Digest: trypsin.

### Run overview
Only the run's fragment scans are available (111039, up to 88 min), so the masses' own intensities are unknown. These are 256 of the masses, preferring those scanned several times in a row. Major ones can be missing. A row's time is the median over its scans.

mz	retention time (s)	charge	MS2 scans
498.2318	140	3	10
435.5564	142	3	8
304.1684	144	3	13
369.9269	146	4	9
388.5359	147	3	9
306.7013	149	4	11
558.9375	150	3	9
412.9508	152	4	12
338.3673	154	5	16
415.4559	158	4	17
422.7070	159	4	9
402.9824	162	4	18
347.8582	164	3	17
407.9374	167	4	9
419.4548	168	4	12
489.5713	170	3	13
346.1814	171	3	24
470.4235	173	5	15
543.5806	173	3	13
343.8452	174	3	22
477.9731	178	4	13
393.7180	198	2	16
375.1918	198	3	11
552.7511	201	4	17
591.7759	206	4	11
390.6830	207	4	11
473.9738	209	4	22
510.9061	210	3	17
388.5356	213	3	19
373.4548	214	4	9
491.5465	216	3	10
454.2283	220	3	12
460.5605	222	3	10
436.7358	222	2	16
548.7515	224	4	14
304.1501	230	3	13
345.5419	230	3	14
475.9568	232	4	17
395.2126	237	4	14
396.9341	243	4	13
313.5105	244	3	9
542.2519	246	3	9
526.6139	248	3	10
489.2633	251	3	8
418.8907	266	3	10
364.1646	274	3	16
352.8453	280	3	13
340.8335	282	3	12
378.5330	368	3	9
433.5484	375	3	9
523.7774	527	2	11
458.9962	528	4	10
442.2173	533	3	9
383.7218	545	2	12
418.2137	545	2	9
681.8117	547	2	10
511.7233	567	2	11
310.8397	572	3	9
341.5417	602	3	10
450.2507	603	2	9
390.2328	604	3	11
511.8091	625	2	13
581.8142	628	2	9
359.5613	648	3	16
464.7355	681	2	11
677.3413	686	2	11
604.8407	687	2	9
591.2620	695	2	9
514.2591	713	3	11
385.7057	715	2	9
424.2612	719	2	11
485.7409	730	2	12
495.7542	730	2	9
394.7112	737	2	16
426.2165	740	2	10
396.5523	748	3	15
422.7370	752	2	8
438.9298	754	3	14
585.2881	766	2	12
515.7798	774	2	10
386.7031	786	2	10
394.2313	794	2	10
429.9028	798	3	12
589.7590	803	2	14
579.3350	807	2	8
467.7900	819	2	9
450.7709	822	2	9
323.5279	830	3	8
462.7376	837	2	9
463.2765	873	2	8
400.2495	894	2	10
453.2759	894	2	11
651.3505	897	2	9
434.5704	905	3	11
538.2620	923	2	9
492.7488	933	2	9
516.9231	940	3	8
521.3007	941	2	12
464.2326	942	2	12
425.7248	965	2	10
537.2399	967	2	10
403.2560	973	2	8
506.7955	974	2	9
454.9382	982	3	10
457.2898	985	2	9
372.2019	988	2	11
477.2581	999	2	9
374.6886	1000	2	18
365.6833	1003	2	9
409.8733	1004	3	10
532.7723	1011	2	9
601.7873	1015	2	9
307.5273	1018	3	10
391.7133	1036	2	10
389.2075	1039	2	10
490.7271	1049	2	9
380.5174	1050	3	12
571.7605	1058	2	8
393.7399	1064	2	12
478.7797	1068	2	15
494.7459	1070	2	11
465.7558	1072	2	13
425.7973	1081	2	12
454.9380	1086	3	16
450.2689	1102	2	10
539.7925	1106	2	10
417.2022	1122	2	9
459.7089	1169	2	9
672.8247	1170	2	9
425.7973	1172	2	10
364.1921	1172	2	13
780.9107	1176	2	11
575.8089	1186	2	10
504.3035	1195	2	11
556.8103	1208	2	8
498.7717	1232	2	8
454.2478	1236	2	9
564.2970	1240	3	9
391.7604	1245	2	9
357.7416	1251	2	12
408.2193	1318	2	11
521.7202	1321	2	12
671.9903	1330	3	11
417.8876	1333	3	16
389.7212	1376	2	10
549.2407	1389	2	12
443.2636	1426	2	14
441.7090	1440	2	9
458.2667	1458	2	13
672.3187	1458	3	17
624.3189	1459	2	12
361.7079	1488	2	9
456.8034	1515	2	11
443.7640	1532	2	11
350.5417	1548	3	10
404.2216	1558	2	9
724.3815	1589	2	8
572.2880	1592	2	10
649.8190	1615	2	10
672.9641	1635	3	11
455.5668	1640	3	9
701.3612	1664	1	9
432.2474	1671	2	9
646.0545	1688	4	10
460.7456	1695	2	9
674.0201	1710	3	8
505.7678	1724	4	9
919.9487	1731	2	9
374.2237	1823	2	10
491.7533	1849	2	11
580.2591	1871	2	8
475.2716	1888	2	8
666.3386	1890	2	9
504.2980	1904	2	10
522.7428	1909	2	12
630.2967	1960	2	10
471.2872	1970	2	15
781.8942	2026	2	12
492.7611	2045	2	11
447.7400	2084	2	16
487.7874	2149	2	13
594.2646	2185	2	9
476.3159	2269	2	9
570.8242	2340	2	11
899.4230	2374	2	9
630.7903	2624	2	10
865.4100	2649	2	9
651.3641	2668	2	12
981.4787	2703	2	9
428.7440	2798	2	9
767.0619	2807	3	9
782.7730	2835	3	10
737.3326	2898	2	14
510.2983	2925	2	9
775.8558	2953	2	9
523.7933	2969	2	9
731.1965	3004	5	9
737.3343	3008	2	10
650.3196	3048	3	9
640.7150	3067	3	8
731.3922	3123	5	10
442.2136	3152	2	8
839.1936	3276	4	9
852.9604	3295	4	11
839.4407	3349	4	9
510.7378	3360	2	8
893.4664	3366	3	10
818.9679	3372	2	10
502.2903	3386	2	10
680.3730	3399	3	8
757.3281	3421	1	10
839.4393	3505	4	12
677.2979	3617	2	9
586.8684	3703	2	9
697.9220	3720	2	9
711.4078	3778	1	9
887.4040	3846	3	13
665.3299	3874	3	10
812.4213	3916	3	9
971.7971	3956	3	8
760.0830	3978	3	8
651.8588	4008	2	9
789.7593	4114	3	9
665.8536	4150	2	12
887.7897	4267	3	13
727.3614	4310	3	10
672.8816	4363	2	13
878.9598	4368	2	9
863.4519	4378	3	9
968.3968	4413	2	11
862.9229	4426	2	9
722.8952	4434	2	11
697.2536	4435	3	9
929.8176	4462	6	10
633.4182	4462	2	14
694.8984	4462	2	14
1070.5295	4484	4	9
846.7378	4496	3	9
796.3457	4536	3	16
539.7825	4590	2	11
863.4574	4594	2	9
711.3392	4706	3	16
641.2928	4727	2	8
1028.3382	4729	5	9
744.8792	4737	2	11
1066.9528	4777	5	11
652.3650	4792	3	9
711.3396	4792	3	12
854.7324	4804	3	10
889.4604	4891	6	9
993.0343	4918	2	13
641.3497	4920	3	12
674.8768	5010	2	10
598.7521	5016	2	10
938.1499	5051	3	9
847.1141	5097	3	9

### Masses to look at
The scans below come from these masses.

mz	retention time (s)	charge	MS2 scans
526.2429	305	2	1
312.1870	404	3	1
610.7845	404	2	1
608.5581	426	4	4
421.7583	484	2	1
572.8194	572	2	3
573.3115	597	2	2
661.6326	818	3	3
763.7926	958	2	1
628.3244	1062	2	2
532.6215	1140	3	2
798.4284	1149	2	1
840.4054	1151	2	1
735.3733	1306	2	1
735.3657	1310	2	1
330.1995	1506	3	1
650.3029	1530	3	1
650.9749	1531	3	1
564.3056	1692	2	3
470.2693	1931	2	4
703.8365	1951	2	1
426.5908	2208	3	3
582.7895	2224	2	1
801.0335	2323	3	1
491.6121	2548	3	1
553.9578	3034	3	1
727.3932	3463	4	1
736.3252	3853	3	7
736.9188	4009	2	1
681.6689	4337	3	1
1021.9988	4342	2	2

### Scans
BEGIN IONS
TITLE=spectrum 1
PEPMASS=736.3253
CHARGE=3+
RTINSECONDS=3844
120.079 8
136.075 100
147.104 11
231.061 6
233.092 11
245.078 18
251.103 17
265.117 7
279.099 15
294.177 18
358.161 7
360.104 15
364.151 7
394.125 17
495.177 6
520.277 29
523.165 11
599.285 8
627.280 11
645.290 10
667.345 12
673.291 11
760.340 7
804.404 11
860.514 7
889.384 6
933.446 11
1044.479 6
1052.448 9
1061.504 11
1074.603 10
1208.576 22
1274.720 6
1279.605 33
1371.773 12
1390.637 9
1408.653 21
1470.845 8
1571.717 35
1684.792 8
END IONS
Peak annotations: y2 +FK at 294.177; y4 +PE at 520.277; y5 +F at 667.345; y6 +H at 804.404; y7 +E at 933.446; y8 +Q at 1061.504; y9 +F at 1208.576; y10 +A at 1279.605; y11 +E at 1408.653; y12 +Y at 1571.717; y13 +I at 1684.792; b2 +YD at 279.099; b3 +D at 394.125; b4 +E at 523.165; y8-NH3 at 1044.479; y11-H2O at 1390.637; a2 at 251.103; internal DD at 231.061; internal DE at 245.078; internal DEI at 358.161; internal DDE at 360.104; internal YEA at 364.151; immonium F at 120.079; immonium Y at 136.075
Top candidate: YDDEIYEAFQEHFPEFK [99%]

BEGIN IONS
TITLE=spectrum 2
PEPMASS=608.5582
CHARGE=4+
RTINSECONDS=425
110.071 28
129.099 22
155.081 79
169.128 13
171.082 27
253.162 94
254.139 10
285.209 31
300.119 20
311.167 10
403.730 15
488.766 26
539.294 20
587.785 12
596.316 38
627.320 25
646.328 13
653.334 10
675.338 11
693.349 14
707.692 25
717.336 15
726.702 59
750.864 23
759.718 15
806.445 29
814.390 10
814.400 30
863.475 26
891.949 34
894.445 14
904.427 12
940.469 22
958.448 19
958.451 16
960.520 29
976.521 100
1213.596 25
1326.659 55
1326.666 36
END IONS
Peak annotations: y5 at 539.294; y6 +G at 596.316; y8 +PI at 806.445; y8 2+ at 403.730; y9 +G at 863.475; y10 +P(+15.99) at 976.521; y10 2+ at 488.766; y15 2+ at 693.349; y16 2+ +D at 750.864; y19 2+ +PGK at 891.949; y20 2+ +P at 940.469; y20 3+ at 627.320; y21 3+ +G at 646.328; y22 3+ +S at 675.338; y23 3+ +P at 707.692; y24 3+ +G at 726.702; y25 3+ +V at 759.718; b2 +GP at 155.081; immonium H at 110.071
Top candidate: GPVGPSGPPGKDGASGHP(+15.99)GPIGPP(+15.99)GPR [65%]; else something unlisted [35%]

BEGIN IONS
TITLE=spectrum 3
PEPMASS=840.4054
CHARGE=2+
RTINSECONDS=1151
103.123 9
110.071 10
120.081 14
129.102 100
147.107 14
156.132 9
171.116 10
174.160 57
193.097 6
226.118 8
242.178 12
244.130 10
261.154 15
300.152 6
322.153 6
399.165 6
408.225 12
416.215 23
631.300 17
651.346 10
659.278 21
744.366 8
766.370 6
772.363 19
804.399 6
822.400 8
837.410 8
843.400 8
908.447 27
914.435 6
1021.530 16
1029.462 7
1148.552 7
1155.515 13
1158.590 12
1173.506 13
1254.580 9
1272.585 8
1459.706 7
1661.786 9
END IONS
Peak annotations: y2 +NK at 261.154; y3 +F at 408.225; y6 +GSV at 651.346; y7 +D at 766.370; y8 +A at 837.410; y9 +A at 908.447; y10 +I at 1021.530; y11 +H at 1158.590; y14 +TEA at 1459.706; b6 at 659.278; b7 +I at 772.363; b8 +A at 843.400; b9 +A at 914.435; b10 +D at 1029.462; b12 +GS at 1173.506; b13 +V at 1272.585; y1-H2O at 129.102; y2-NH3 at 244.130; b12-H2O at 1155.515; b13-H2O at 1254.580; a2 at 193.097; a7 at 744.366; immonium H at 110.071; immonium F at 120.081
Top candidate: GYTEAHIAADGSVFNK [50%]; else GYETAHIAADGSVFNK [45%]

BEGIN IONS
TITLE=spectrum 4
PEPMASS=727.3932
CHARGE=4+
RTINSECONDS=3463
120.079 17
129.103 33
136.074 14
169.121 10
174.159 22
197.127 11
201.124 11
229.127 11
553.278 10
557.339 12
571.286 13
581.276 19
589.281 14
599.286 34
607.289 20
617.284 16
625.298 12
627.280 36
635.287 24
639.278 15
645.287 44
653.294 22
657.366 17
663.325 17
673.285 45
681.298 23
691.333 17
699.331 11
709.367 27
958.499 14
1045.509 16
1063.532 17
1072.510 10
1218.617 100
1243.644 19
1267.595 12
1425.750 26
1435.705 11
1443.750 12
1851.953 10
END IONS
Peak annotations: y5 at 557.339; y8 +TYH at 958.499; y10 +PY at 1218.617; b10 at 1063.532; y1-H2O at 129.103; b10-H2O at 1045.509; b12-H2O at 1243.644; b14-H2O at 1443.750; immonium Y at 136.074
Top candidate: QLDAALAQHDVVISLIPYTYHPDVVK isolated at M+1 [60%]; else something unlisted [40%]

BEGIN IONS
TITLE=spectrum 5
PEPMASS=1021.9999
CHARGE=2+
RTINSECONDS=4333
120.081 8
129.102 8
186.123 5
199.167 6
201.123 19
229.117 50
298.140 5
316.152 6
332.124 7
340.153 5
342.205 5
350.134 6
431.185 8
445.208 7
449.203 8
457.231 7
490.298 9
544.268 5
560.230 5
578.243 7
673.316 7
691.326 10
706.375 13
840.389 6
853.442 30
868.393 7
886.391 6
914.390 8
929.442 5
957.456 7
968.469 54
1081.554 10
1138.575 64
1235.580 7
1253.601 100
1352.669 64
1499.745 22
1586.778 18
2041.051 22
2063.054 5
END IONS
Peak annotations: y4 at 490.298; y6 +SE at 706.375; y7 +F at 853.442; y8 +D at 968.469; y9 +I at 1081.554; y10 +G at 1138.575; y11 +D at 1253.601; y12 +V at 1352.669; y13 +F at 1499.745; y14 +S at 1586.778; b2 +VE at 229.117; b3 +I at 342.205; b4 +D at 457.231; b5 +S at 544.268; b6 +F at 691.326; y11-H2O at 1235.580; b6-H2O at 673.316; a2 at 201.123; internal IDS-H2O at 298.140; internal IDS at 316.152; internal DSF-H2O at 332.124; internal DSF at 350.134; internal DSFV at 449.203; immonium F at 120.081
Top candidate: VEIDSFVDGIDFSETLTR [99%]

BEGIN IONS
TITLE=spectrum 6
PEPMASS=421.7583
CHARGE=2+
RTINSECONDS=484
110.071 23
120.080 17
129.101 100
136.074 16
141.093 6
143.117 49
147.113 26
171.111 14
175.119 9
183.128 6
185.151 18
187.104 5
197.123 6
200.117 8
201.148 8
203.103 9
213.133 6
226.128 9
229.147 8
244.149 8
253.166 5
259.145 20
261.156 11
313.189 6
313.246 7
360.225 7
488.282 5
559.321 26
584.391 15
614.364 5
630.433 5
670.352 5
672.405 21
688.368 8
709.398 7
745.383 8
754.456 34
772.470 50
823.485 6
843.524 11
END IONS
Peak annotations: y1 +K at 147.113; y2 +N at 261.156; y3 +V at 360.225; y4 +Q at 488.282; y5 +A at 559.321; y6 +I at 672.405; b2 +GI at 171.111; y1-H2O at 129.101; a2 at 143.117; internal IAQ at 313.189
Top candidate: GIIAQVNK [99%]

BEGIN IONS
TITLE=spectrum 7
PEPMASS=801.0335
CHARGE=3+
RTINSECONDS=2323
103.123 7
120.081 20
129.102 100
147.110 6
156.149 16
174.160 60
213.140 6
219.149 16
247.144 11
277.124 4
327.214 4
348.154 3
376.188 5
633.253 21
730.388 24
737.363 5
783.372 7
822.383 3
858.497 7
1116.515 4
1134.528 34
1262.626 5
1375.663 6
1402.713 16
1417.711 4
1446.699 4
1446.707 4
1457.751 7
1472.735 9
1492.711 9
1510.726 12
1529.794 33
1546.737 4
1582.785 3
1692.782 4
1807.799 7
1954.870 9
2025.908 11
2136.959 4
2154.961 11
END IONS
Peak annotations: y8 at 822.383; y11 +PNT at 1134.528; y12 +K at 1262.626; y15 +EDW at 1692.782; y16 +D at 1807.799; y17 +F at 1954.870; y18 +A at 2025.908; y19 +E at 2154.961; b2 +VF at 247.144; b3 +E at 376.188; y1-H2O at 129.102; y11-H2O at 1116.515; y19-H2O at 2136.959; a2 at 219.149; internal FEA at 348.154; immonium F at 120.081
Top candidate: VFEAFDEDWKPNTSGTSDVEK [90%]

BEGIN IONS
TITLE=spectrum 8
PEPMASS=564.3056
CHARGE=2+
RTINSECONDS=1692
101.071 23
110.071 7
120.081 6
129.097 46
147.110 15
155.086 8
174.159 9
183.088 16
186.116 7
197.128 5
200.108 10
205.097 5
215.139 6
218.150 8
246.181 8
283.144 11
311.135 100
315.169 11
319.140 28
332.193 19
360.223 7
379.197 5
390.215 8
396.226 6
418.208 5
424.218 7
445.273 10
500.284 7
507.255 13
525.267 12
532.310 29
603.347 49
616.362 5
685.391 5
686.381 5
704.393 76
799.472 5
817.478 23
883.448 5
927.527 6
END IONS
Peak annotations: y1 +K at 147.110; y2 +A at 218.150; y3 +N at 332.193; y4 +I at 445.273; y5 +S at 532.310; y6 +A at 603.347; y7 +T at 704.393; y8 +L at 817.478; b3 +(-17.03)-QAQ at 311.135; b4 +L at 424.218; b5 +T at 525.267; y3-NH3 at 315.169; y7-H2O at 686.381; y8-H2O at 799.472; y9-H2O at 927.527; b5-H2O at 507.255; a4 at 396.226; internal LT-H2O at 197.128; internal LT at 215.139; immonium Q at 101.071
Top candidate: (-17.03)-QAQLTASINAK [99%]

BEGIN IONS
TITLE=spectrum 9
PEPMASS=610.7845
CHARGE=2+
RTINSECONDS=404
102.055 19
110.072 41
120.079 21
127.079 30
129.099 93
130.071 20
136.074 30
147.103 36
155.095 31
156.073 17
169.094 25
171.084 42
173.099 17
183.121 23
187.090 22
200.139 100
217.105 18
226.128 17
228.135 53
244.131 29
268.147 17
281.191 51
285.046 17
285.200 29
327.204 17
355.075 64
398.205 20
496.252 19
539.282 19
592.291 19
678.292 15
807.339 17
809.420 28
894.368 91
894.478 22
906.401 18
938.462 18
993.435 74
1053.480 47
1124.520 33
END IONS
Peak annotations: y6 at 678.292; y7 +E at 807.339; y8 +S at 894.368; y9 +V at 993.435; b2 +NL at 228.135; b3 +V at 327.204; a2 at 200.139; immonium E at 102.055
Top candidate: NLVSEDDEATK [90%]

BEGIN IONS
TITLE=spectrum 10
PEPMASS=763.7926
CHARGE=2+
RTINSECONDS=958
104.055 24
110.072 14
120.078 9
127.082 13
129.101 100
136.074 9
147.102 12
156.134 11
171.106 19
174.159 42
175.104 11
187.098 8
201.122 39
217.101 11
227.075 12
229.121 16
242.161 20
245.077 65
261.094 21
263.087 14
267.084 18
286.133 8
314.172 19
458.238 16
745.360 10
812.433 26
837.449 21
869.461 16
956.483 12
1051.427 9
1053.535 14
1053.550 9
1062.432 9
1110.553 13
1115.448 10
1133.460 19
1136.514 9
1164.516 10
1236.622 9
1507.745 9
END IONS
Peak annotations: y2 +ED at 263.087; b2 +DI at 229.121; b10 at 1062.432; b11 +A at 1133.460; y2-H2O at 245.077; b11-H2O at 1115.448; a2 at 201.122; immonium M at 104.055
Top candidate: DIGSESTEDQAMED [80%]; else something unlisted [20%]

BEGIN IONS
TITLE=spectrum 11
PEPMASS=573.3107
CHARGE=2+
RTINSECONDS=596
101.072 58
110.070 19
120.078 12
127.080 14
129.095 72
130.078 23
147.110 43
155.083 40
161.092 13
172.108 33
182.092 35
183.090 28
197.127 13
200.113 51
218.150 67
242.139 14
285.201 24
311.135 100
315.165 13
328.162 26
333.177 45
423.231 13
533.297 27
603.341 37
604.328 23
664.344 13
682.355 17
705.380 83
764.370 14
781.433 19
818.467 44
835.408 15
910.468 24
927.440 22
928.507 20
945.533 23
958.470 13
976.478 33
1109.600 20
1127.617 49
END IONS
Peak annotations: y1 +K at 147.110; y2 +A at 218.150; y3 +N(+0.98) at 333.177; y5 +SI at 533.297; y6 +A at 604.328; y7 +T at 705.380; y8 +L at 818.467; b3 +QAQ at 328.162; y3-H2O at 315.165; y9-H2O at 928.507; b2-H2O at 182.092; b3-NH3 at 311.135; b4-H2O at 423.231; b7-H2O at 682.355; b9-H2O at 910.468; a1 at 101.072; a2 at 172.108
Top candidate: QAQLTASIN(+0.98)AK [99%]

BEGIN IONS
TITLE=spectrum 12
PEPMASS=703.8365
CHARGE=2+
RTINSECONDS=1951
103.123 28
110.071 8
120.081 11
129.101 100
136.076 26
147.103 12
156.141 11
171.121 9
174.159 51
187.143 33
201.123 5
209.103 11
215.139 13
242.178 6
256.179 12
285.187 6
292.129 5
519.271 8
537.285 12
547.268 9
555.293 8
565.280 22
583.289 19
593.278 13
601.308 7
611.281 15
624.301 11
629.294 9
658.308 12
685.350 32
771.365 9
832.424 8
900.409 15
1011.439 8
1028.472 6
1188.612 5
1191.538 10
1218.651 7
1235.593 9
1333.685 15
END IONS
Peak annotations: y5 at 624.301; y6 +F at 771.365; y7 +E at 900.409; y8 +Q at 1028.472; y9 +Y at 1191.538; b2 +TL at 215.139; y1-H2O at 129.101; y8-NH3 at 1011.439; a2 at 187.143; immonium F at 120.081; immonium Y at 136.076
Top candidate: TLYQEFYANEK isolated at M+1 [95%]

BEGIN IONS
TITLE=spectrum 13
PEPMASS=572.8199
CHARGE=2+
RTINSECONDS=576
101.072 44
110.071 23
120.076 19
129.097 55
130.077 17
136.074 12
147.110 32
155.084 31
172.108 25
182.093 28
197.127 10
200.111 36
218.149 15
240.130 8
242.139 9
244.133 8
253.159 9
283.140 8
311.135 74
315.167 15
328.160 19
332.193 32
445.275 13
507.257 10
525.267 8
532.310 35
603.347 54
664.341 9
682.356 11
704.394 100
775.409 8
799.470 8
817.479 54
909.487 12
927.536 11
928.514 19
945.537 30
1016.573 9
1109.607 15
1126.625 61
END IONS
Against scan 11, the neutral mass is about 0.98 Da lighter. The peaks in common include scan 11's b3, y1 and y2. Shifted by that mass: that scan's y3 to 332.193, y5 to 532.310, y6 to 603.347, y7 to 704.394, y8 to 817.479.
Peak annotations: y1 +K at 147.110; y2 +A at 218.149; y3 +N at 332.193; y4 +I at 445.275; y5 +S at 532.310; y6 +A at 603.347; y7 +T at 704.394; y8 +L at 817.479; y9 +Q at 945.537; y10 +A at 1016.573; b3 +QAQ at 328.160; y3-NH3 at 315.167; y8-H2O at 799.470; y9-H2O at 927.536; y9-NH3 at 928.514; b2-H2O at 182.093; b3-NH3 at 311.135; b5-NH3 at 525.267; b7-H2O at 682.356; b9-H2O at 909.487; a1 at 101.072; a2 at 172.108
Top candidate: QAQLTASINAK [99%]

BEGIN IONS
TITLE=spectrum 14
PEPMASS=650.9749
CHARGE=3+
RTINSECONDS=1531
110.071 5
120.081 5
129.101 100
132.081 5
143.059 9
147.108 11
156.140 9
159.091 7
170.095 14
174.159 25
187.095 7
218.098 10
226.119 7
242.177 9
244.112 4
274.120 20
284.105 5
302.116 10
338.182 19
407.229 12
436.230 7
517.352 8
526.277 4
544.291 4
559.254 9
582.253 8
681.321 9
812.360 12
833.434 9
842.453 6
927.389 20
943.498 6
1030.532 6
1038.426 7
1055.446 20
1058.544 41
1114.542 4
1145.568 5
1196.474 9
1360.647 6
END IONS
Peak annotations: y3 +PYK at 407.229; y4 +H at 544.291; y7 +AQV at 842.453; y8 +T at 943.498; y9 +S at 1030.532; y10 +D at 1145.568; y13 +GGT at 1360.647; b2 +DW at 302.116; y1-H2O at 129.101; y4-H2O at 526.277; b2-H2O at 284.105; a2 at 274.120; immonium H at 110.071; immonium W at 159.091
Top candidate: DWSSLGGTDSTAQVHPYK isolated at M+2 [90%]

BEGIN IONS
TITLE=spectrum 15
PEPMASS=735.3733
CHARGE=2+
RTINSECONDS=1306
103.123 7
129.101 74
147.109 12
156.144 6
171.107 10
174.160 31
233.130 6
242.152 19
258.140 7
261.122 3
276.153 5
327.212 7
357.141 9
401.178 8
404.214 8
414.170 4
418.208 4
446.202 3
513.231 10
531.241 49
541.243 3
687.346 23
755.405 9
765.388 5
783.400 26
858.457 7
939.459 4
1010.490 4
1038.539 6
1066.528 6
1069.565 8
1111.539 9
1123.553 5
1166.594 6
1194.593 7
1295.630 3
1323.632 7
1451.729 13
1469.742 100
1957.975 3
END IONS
Peak annotations: y2 +EK at 276.153; y4 +GA at 404.214; y6 +PW at 687.346; y10 at 1069.565; b3 +ERD at 401.178; b7 at 783.400; b9 +PW at 1066.528; b10 +G at 1123.553; b11 +A at 1194.593; b12 +E at 1323.632; y1-H2O at 129.101; y11-H2O at 1166.594; b7-H2O at 765.388; a7 at 755.405; a9 at 1038.539; a12 at 1295.630; parent at 1469.742; internal PWGAE at 541.243
Top candidate: ERDPATLPWGAEK [99%]

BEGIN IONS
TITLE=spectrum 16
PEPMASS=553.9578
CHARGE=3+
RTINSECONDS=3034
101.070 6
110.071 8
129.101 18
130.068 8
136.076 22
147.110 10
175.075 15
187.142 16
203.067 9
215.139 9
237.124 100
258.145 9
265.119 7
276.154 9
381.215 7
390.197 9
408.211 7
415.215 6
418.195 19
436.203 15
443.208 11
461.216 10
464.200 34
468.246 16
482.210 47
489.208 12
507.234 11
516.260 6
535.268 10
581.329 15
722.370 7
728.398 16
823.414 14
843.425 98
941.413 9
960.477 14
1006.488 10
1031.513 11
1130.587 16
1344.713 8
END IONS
Peak annotations: y1 +K at 147.110; y2 +E at 276.154; y6 at 722.370; y7 +T at 823.414; y8 +H at 960.477; y9 +A at 1031.513; y9 2+ at 516.260; y10 +V at 1130.587; y12 +TI at 1344.713; b2 +DS at 203.067; y1-H2O at 129.101; y2-H2O at 258.145; y2-NH3 2+ at 130.068; immonium H at 110.071
Top candidate: DSLTIVAHTFALDEK [99%]
Further peaks fit a co-eluting peptide: TYDFLSSFK [z=2] - b2 at 265.119; y3 at 381.215; y4 at 468.246; y5 at 581.329; y6 at 728.398; y7 at 843.425; y8 at 1006.488

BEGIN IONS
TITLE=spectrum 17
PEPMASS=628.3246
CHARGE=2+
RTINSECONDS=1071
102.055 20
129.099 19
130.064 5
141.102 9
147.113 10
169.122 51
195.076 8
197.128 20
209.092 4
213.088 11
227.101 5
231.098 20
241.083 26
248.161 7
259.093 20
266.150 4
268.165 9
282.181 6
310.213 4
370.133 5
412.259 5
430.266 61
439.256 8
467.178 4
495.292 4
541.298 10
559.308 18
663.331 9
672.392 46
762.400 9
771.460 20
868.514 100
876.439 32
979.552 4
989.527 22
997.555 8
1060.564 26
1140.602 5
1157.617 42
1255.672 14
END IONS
Peak annotations: y1 +K at 147.113; y4 +PSV at 430.266; y5 +E at 559.308; y6 +L at 672.392; y7 +V at 771.460; y8 +P at 868.514; y9 +E at 997.555; b2 +EE at 259.093; y4-H2O at 412.259; y5-H2O at 541.298; y9-H2O at 979.552; b2-H2O at 241.083; b4-H2O at 467.178; a1 at 102.055; a2 at 231.098; internal PV at 197.128; internal EP-H2O at 209.092; internal EP at 227.101; internal PVL at 310.213; internal EPVL at 439.256
Top candidate: EEEPVLEPSVK [99%]

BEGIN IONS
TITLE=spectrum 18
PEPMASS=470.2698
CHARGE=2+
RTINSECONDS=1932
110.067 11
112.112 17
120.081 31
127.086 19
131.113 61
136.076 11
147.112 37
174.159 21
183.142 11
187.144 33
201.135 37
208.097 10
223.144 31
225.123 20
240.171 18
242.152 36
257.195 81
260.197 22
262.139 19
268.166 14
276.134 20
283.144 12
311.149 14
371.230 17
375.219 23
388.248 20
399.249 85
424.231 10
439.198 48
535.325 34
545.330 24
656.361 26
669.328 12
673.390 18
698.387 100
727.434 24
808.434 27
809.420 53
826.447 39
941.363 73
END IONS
Peak annotations: y1 +K at 147.112; y2 +I at 260.197; y4 +FQ at 535.325; y4 2+ at 268.166; y5 +Y at 698.387; y6 +Q at 826.447; b2 +IQ at 242.152; y3-NH3 at 371.230; y6-NH3 at 809.420; b2-NH3 at 225.123; internal QYF at 439.198; immonium F at 120.081; immonium Y at 136.076
Top candidate: IQYFQIK [99%]

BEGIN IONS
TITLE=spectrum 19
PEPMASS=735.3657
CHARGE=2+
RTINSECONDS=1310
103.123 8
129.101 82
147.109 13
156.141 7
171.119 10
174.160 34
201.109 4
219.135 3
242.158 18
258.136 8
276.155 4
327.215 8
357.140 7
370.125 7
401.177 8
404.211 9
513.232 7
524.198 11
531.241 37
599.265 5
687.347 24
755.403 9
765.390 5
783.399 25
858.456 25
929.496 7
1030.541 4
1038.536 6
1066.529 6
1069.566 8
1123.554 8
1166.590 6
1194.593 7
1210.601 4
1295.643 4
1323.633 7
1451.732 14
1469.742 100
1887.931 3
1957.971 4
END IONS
Same precursor as scan 15 and at about the same time. Shared peaks include that scan's b9, b10, b11, b12, y2, y4, y6 and y10.
Peak annotations: y2 +EK at 276.155; y4 +GA at 404.211; y6 +PW at 687.347; y10 at 1069.566; b3 +ERD at 401.177; b7 at 783.399; b9 +PW at 1066.529; b10 +G at 1123.554; b11 +A at 1194.593; b12 +E at 1323.633; y1-H2O at 129.101; y11-H2O at 1166.590; b7-H2O at 765.390; a7 at 755.403; a9 at 1038.536; a12 at 1295.643; parent at 1469.742
Top candidate: ERDPATLPWGAEK [90%]

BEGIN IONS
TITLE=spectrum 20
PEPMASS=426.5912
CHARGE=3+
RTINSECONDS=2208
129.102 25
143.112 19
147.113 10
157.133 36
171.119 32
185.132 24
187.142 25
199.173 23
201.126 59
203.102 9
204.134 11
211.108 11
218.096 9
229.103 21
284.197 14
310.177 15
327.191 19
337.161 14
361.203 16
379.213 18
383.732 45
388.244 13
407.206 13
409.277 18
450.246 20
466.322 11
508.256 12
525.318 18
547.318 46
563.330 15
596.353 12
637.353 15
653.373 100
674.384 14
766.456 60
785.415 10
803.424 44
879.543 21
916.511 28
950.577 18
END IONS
Peak annotations: y1 +K at 147.113; y2 +G at 204.134; y5 +HAL at 525.318; y6 +A at 596.353; y7 +G at 653.373; y7 2+ at 327.191; y8 +L at 766.456; y8 2+ at 383.732; y9 +L at 879.543; y10 +A at 950.577; y1-H2O at 129.102; b2-H2O at 211.108; b3-H2O at 310.177; a2 at 201.126; internal VAL at 284.197; internal GAHA at 337.161
Top candidate: EVVALLGAHALGK [99%]

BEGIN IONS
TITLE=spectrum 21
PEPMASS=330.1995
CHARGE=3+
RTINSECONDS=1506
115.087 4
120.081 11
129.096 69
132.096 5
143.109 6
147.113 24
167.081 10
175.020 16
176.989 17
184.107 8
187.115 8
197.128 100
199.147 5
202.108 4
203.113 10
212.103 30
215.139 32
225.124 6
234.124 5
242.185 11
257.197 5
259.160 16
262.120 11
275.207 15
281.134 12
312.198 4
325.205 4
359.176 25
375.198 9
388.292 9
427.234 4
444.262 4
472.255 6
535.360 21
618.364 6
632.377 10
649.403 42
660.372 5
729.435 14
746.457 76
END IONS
Peak annotations: y1 +K at 147.113; y2 +K at 275.207; y3 +L at 388.292; y4 +F at 535.360; y5 +N at 649.403; y5 2+ at 325.205; y6 +P at 746.457; y2-H2O at 257.197; y5-NH3 at 632.377; y6-NH3 at 729.435; b2-H2O at 225.124; a2 at 215.139; internal LPNF at 472.255; immonium F at 120.081
Top candidate: ELPNFLKK [99%]

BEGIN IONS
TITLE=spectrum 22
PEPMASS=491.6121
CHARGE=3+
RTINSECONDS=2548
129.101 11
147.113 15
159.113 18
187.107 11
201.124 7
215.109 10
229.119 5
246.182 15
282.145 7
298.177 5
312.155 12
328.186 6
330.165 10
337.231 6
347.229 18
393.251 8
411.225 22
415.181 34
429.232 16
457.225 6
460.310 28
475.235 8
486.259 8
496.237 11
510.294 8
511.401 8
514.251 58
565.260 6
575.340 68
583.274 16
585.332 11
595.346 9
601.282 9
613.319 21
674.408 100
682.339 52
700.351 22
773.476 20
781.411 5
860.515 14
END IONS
Peak annotations: y1 +K at 147.113; y2 +V at 246.182; y3 +T at 347.229; y4 +L at 460.310; y5 +D at 575.340; y6 +V at 674.408; y7 +V at 773.476; y8 +S at 860.515; b3 +VPT at 298.177; b5 +TD at 514.251; b6 +V at 613.319; b7 +S at 700.351; y1-H2O at 129.101; b5-H2O at 496.237; b7-H2O at 682.339; b8-H2O at 781.411; a5 at 486.259; internal VS-CO at 159.113; internal VS at 187.107; internal TV at 201.124; internal DL at 229.119; internal DLT-H2O at 312.155; internal VDL at 328.186; internal DLT at 330.165; internal PTTD at 415.181; internal VDLT at 429.232; internal PTTDVS at 601.282
Top candidate: VPTTDVSVVDLTVK [98%]

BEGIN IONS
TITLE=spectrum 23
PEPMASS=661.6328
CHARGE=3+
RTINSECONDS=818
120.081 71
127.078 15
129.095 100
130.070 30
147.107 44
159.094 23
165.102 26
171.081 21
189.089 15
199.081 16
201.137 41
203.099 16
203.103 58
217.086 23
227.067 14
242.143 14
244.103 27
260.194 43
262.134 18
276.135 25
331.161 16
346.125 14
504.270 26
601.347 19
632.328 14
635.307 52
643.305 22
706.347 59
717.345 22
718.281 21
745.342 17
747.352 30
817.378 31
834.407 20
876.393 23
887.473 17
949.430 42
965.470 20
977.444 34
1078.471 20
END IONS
Peak annotations: y2 +IK at 260.194; y4 +ED at 504.270; y5 +M at 635.307; y6 +A at 706.347; y7 +Q at 834.407; y8 +D at 949.430; y9 +E at 1078.471; b3 +SKD at 331.161; b7 at 717.345; y7-NH3 at 817.378; internal TED at 346.125
Top candidate: SKDIGSESTEDQAMEDIK [99%]

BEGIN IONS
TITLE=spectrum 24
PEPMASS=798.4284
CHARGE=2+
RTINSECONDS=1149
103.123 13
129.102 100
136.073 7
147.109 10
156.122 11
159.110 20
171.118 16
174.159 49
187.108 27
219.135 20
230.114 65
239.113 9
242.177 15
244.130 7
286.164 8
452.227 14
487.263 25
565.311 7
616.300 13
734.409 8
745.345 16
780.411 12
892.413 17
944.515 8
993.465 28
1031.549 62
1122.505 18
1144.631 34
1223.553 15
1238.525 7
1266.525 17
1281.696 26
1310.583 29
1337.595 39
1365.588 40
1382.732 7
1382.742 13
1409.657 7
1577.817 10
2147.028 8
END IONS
Peak annotations: y8 at 944.515; y9 +S at 1031.549; y10 +I at 1144.631; y11 +H at 1281.696; y12 +T at 1382.742; b4 at 452.227; b5 +I at 565.311
Top candidate: NVTHISNEALTQIR [90%]
Further peaks fit a co-eluting peptide: SVVSTETFEEPSQR [z=2] - b2 at 187.108; y4 at 487.263; y6 at 745.345; y7 at 892.413; y8 at 993.465; y9 at 1122.505; y10 at 1223.553; y11 at 1310.583; y12 at 1409.657

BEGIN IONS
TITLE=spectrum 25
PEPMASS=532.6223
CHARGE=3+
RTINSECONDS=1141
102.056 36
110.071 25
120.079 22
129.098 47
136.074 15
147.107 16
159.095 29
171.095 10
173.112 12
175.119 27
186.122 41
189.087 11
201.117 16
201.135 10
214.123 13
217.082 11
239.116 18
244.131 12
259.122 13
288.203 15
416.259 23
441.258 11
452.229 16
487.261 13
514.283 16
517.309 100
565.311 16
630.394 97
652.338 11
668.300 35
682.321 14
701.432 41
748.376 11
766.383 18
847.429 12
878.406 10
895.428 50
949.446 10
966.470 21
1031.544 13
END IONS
Same neutral mass as scan 24, in a different charge state and at about the same time. The peaks in common include that scan's b4, b5 and y9.
Peak annotations: y1 +R at 175.119; y2 +I at 288.203; y3 +Q at 416.259; y4 +T at 517.309; y5 +L at 630.394; y6 +A at 701.432; y9 +SNE at 1031.544; b2 +NV at 214.123; b4 +TH at 452.229; b5 +I at 565.311; b6 +S at 652.338; b7 +N at 766.383; b8 +E at 895.428; b9 +A at 966.470; b7-H2O at 748.376; b8-NH3 at 878.406; b9-NH3 at 949.446; a2 at 186.122; internal TH at 239.116; immonium E at 102.056; immonium H at 110.071
Top candidate: NVTHISNEALTQIR [99%]

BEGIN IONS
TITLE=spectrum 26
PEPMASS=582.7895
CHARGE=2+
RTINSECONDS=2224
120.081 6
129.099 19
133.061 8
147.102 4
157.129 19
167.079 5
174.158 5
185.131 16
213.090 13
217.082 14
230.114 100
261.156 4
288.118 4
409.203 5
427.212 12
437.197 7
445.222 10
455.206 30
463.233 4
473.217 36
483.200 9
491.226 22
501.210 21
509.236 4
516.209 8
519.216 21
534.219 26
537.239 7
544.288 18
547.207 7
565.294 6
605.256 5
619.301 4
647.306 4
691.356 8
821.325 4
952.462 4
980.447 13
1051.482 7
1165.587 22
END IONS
Peak annotations: y2 +NK at 261.156; y4 +PW at 544.288; y5 +F at 691.356; y8 +SSD at 980.447; y9 +A at 1051.482; b2 +LA at 185.131; immonium F at 120.081
Top candidate: LASSDFPWNK [90%]

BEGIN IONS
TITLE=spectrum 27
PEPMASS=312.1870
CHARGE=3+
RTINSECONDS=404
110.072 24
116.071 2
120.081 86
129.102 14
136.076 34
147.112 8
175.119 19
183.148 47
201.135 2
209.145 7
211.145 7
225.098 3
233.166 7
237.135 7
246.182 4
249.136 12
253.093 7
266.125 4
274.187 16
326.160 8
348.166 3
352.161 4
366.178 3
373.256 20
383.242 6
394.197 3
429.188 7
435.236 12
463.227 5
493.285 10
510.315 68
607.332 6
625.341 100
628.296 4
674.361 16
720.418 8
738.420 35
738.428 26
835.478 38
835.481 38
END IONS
Peak annotations: y1 +R at 175.119; y2 +V at 274.187; y3 +V at 373.256; y4 +H at 510.315; y5 +D at 625.341; y6 +I at 738.428; y7 +P at 835.478; y4-NH3 at 493.285; y5-H2O at 607.332; y6-H2O at 720.418; internal PI-CO at 183.148; internal PI at 211.145; internal DH-CO at 225.098; internal HV at 237.135; internal DH at 253.093; internal DHV at 352.161; internal IDH at 366.178; internal PIDH at 463.227; immonium H at 110.072
Top candidate: VPIDHVVR [99%]

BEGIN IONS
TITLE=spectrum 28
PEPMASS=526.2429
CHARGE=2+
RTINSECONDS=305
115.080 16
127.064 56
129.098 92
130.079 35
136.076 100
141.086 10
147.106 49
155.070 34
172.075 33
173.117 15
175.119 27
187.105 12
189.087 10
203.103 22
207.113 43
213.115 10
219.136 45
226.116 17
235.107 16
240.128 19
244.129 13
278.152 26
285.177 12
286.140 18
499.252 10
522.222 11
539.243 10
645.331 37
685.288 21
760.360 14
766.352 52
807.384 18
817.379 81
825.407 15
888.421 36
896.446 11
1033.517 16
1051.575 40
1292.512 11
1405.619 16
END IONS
Peak annotations: y1 +R at 175.119; y6 at 645.331; y7 +D at 760.360; y8 +G at 817.379; y9 +A at 888.421; b2 +YA at 235.107; a2 at 207.113; immonium Y at 136.076
Top candidate: YAGDGAQVDR [99%]

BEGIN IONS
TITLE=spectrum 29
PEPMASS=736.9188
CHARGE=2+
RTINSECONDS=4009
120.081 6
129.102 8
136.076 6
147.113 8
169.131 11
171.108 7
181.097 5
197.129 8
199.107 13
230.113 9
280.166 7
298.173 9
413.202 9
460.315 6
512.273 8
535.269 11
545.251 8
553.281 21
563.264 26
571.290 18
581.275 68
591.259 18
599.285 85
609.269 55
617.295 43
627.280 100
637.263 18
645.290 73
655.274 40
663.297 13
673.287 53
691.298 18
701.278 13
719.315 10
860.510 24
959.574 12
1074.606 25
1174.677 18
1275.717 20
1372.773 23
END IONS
Same neutral mass as scan 22, at another charge, but 24 min later. Recurring here: scan 22's b3, y1, y4 and y8.
Peak annotations: y1 +K at 147.113; y4 +LTV at 460.315; y8 at 860.510; y9 +V at 959.574; y10 +D at 1074.606; b2 +VP at 197.129; b3 +T at 298.173; y1-H2O at 129.102; b3-H2O at 280.166
Top candidate: VPTTDVSVVDLTVK [90%]

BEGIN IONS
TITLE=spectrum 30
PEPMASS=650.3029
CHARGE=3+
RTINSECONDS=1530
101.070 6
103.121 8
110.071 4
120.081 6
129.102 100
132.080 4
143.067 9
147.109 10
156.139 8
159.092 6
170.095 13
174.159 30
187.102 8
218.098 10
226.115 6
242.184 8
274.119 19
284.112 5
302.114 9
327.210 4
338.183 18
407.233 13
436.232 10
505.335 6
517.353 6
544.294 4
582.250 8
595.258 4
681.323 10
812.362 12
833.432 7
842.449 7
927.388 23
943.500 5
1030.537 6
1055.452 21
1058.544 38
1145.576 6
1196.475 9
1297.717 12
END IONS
Peak annotations: y3 +PYK at 407.233; y4 +H at 544.294; y7 +AQV at 842.449; y8 +T at 943.500; y9 +S at 1030.537; y10 +D at 1145.576; b2 +DW at 302.114; y1-H2O at 129.102; a2 at 274.119; immonium Q at 101.070; immonium H at 110.071; immonium W at 159.092
Top candidate: DWSSLGGTDSTAQVHPYK [90%]
Further peaks fit a co-eluting peptide: NMQDMVEDYR [z=2] - y2 at 338.183; y4 at 582.250; y5 at 681.323; y6 at 812.362; y7 at 927.388; y8 at 1055.452

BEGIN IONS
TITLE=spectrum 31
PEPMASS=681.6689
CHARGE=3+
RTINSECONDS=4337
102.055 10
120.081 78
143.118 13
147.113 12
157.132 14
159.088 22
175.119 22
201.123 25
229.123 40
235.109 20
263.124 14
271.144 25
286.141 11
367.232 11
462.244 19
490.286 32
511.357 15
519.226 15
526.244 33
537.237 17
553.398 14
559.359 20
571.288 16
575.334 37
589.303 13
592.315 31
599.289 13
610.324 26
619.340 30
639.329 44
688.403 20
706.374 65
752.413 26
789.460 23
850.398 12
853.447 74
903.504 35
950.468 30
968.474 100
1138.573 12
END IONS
The same neutral mass as scan 5, at another charge and at about the same time. Shared peaks include that scan's y6, y7, y8 and y10.
Peak annotations: y1 +R at 175.119; y5 at 619.340; y6 +S at 706.374; y7 +F at 853.447; y8 +D at 968.474; y10 +GI at 1138.573; y8-H2O at 950.468; b5-H2O at 526.244; a2 at 201.123; internal SF at 235.109; internal DGI at 286.141; immonium E at 102.055; immonium F at 120.081
Top candidate: VEIDSFVDGIDFSETLTR [90%]

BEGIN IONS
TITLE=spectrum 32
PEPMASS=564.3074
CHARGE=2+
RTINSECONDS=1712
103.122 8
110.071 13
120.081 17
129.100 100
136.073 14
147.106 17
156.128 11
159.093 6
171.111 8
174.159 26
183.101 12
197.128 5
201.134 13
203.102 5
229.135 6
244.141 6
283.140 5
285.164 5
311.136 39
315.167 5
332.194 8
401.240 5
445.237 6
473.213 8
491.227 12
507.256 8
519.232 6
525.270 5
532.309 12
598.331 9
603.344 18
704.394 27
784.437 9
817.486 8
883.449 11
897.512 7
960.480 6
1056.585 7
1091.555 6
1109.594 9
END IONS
The same precursor as scan 8 and at about the same time. Recurring here: that scan's b3, b5, y3, y5, y6, y7 and y8.
Peak annotations: y3 +NAK at 332.194; y5 +SI at 532.309; y6 +A at 603.344; y7 +T at 704.394; y8 +L at 817.486; b3 +(-17.03)-QAQ at 311.136; b5 +LT at 525.270; y3-NH3 at 315.167; b5-H2O at 507.256; a3 at 283.140
Top candidate: (-17.03)-QAQLTASINAK [99%]

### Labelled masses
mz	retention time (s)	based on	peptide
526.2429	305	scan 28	YAGDGAQVDR
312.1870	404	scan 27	VPIDHVVR
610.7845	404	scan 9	NLVSEDDEATK
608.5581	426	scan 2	GPVGPSGPPGKDGASGHP(+15.99)GPIGPP(+15.99)GPR (uncertain)
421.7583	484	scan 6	GIIAQVNK
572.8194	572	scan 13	QAQLTASINAK
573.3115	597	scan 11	QAQLTASIN(+0.98)AK
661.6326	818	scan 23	SKDIGSESTEDQAMEDIK
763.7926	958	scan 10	DIGSESTEDQAMED (uncertain)
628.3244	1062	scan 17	EEEPVLEPSVK
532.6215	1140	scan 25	NVTHISNEALTQIR
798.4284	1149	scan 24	NVTHISNEALTQIR
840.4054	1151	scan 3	GYTEAHIAADGSVFNK (uncertain)
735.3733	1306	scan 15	ERDPATLPWGAEK
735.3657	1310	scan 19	ERDPATLPWGAEK
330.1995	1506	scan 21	ELPNFLKK
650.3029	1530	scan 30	DWSSLGGTDSTAQVHPYK
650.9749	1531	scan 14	DWSSLGGTDSTAQVHPYK isolated at M+2
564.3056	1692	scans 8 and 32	(-17.03)-QAQLTASINAK
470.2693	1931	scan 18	IQYFQIK
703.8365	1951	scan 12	TLYQEFYANEK isolated at M+1
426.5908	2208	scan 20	EVVALLGAHALGK
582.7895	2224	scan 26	LASSDFPWNK
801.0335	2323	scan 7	VFEAFDEDWKPNTSGTSDVEK
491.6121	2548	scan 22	VPTTDVSVVDLTVK
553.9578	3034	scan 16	DSLTIVAHTFALDEK
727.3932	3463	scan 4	QLDAALAQHDVVISLIPYTYHPDVVK isolated at M+1 (uncertain)
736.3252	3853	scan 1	YDDEIYEAFQEHFPEFK
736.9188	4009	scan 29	VPTTDVSVVDLTVK
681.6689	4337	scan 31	VEIDSFVDGIDFSETLTR
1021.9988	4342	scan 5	VEIDSFVDGIDFSETLTR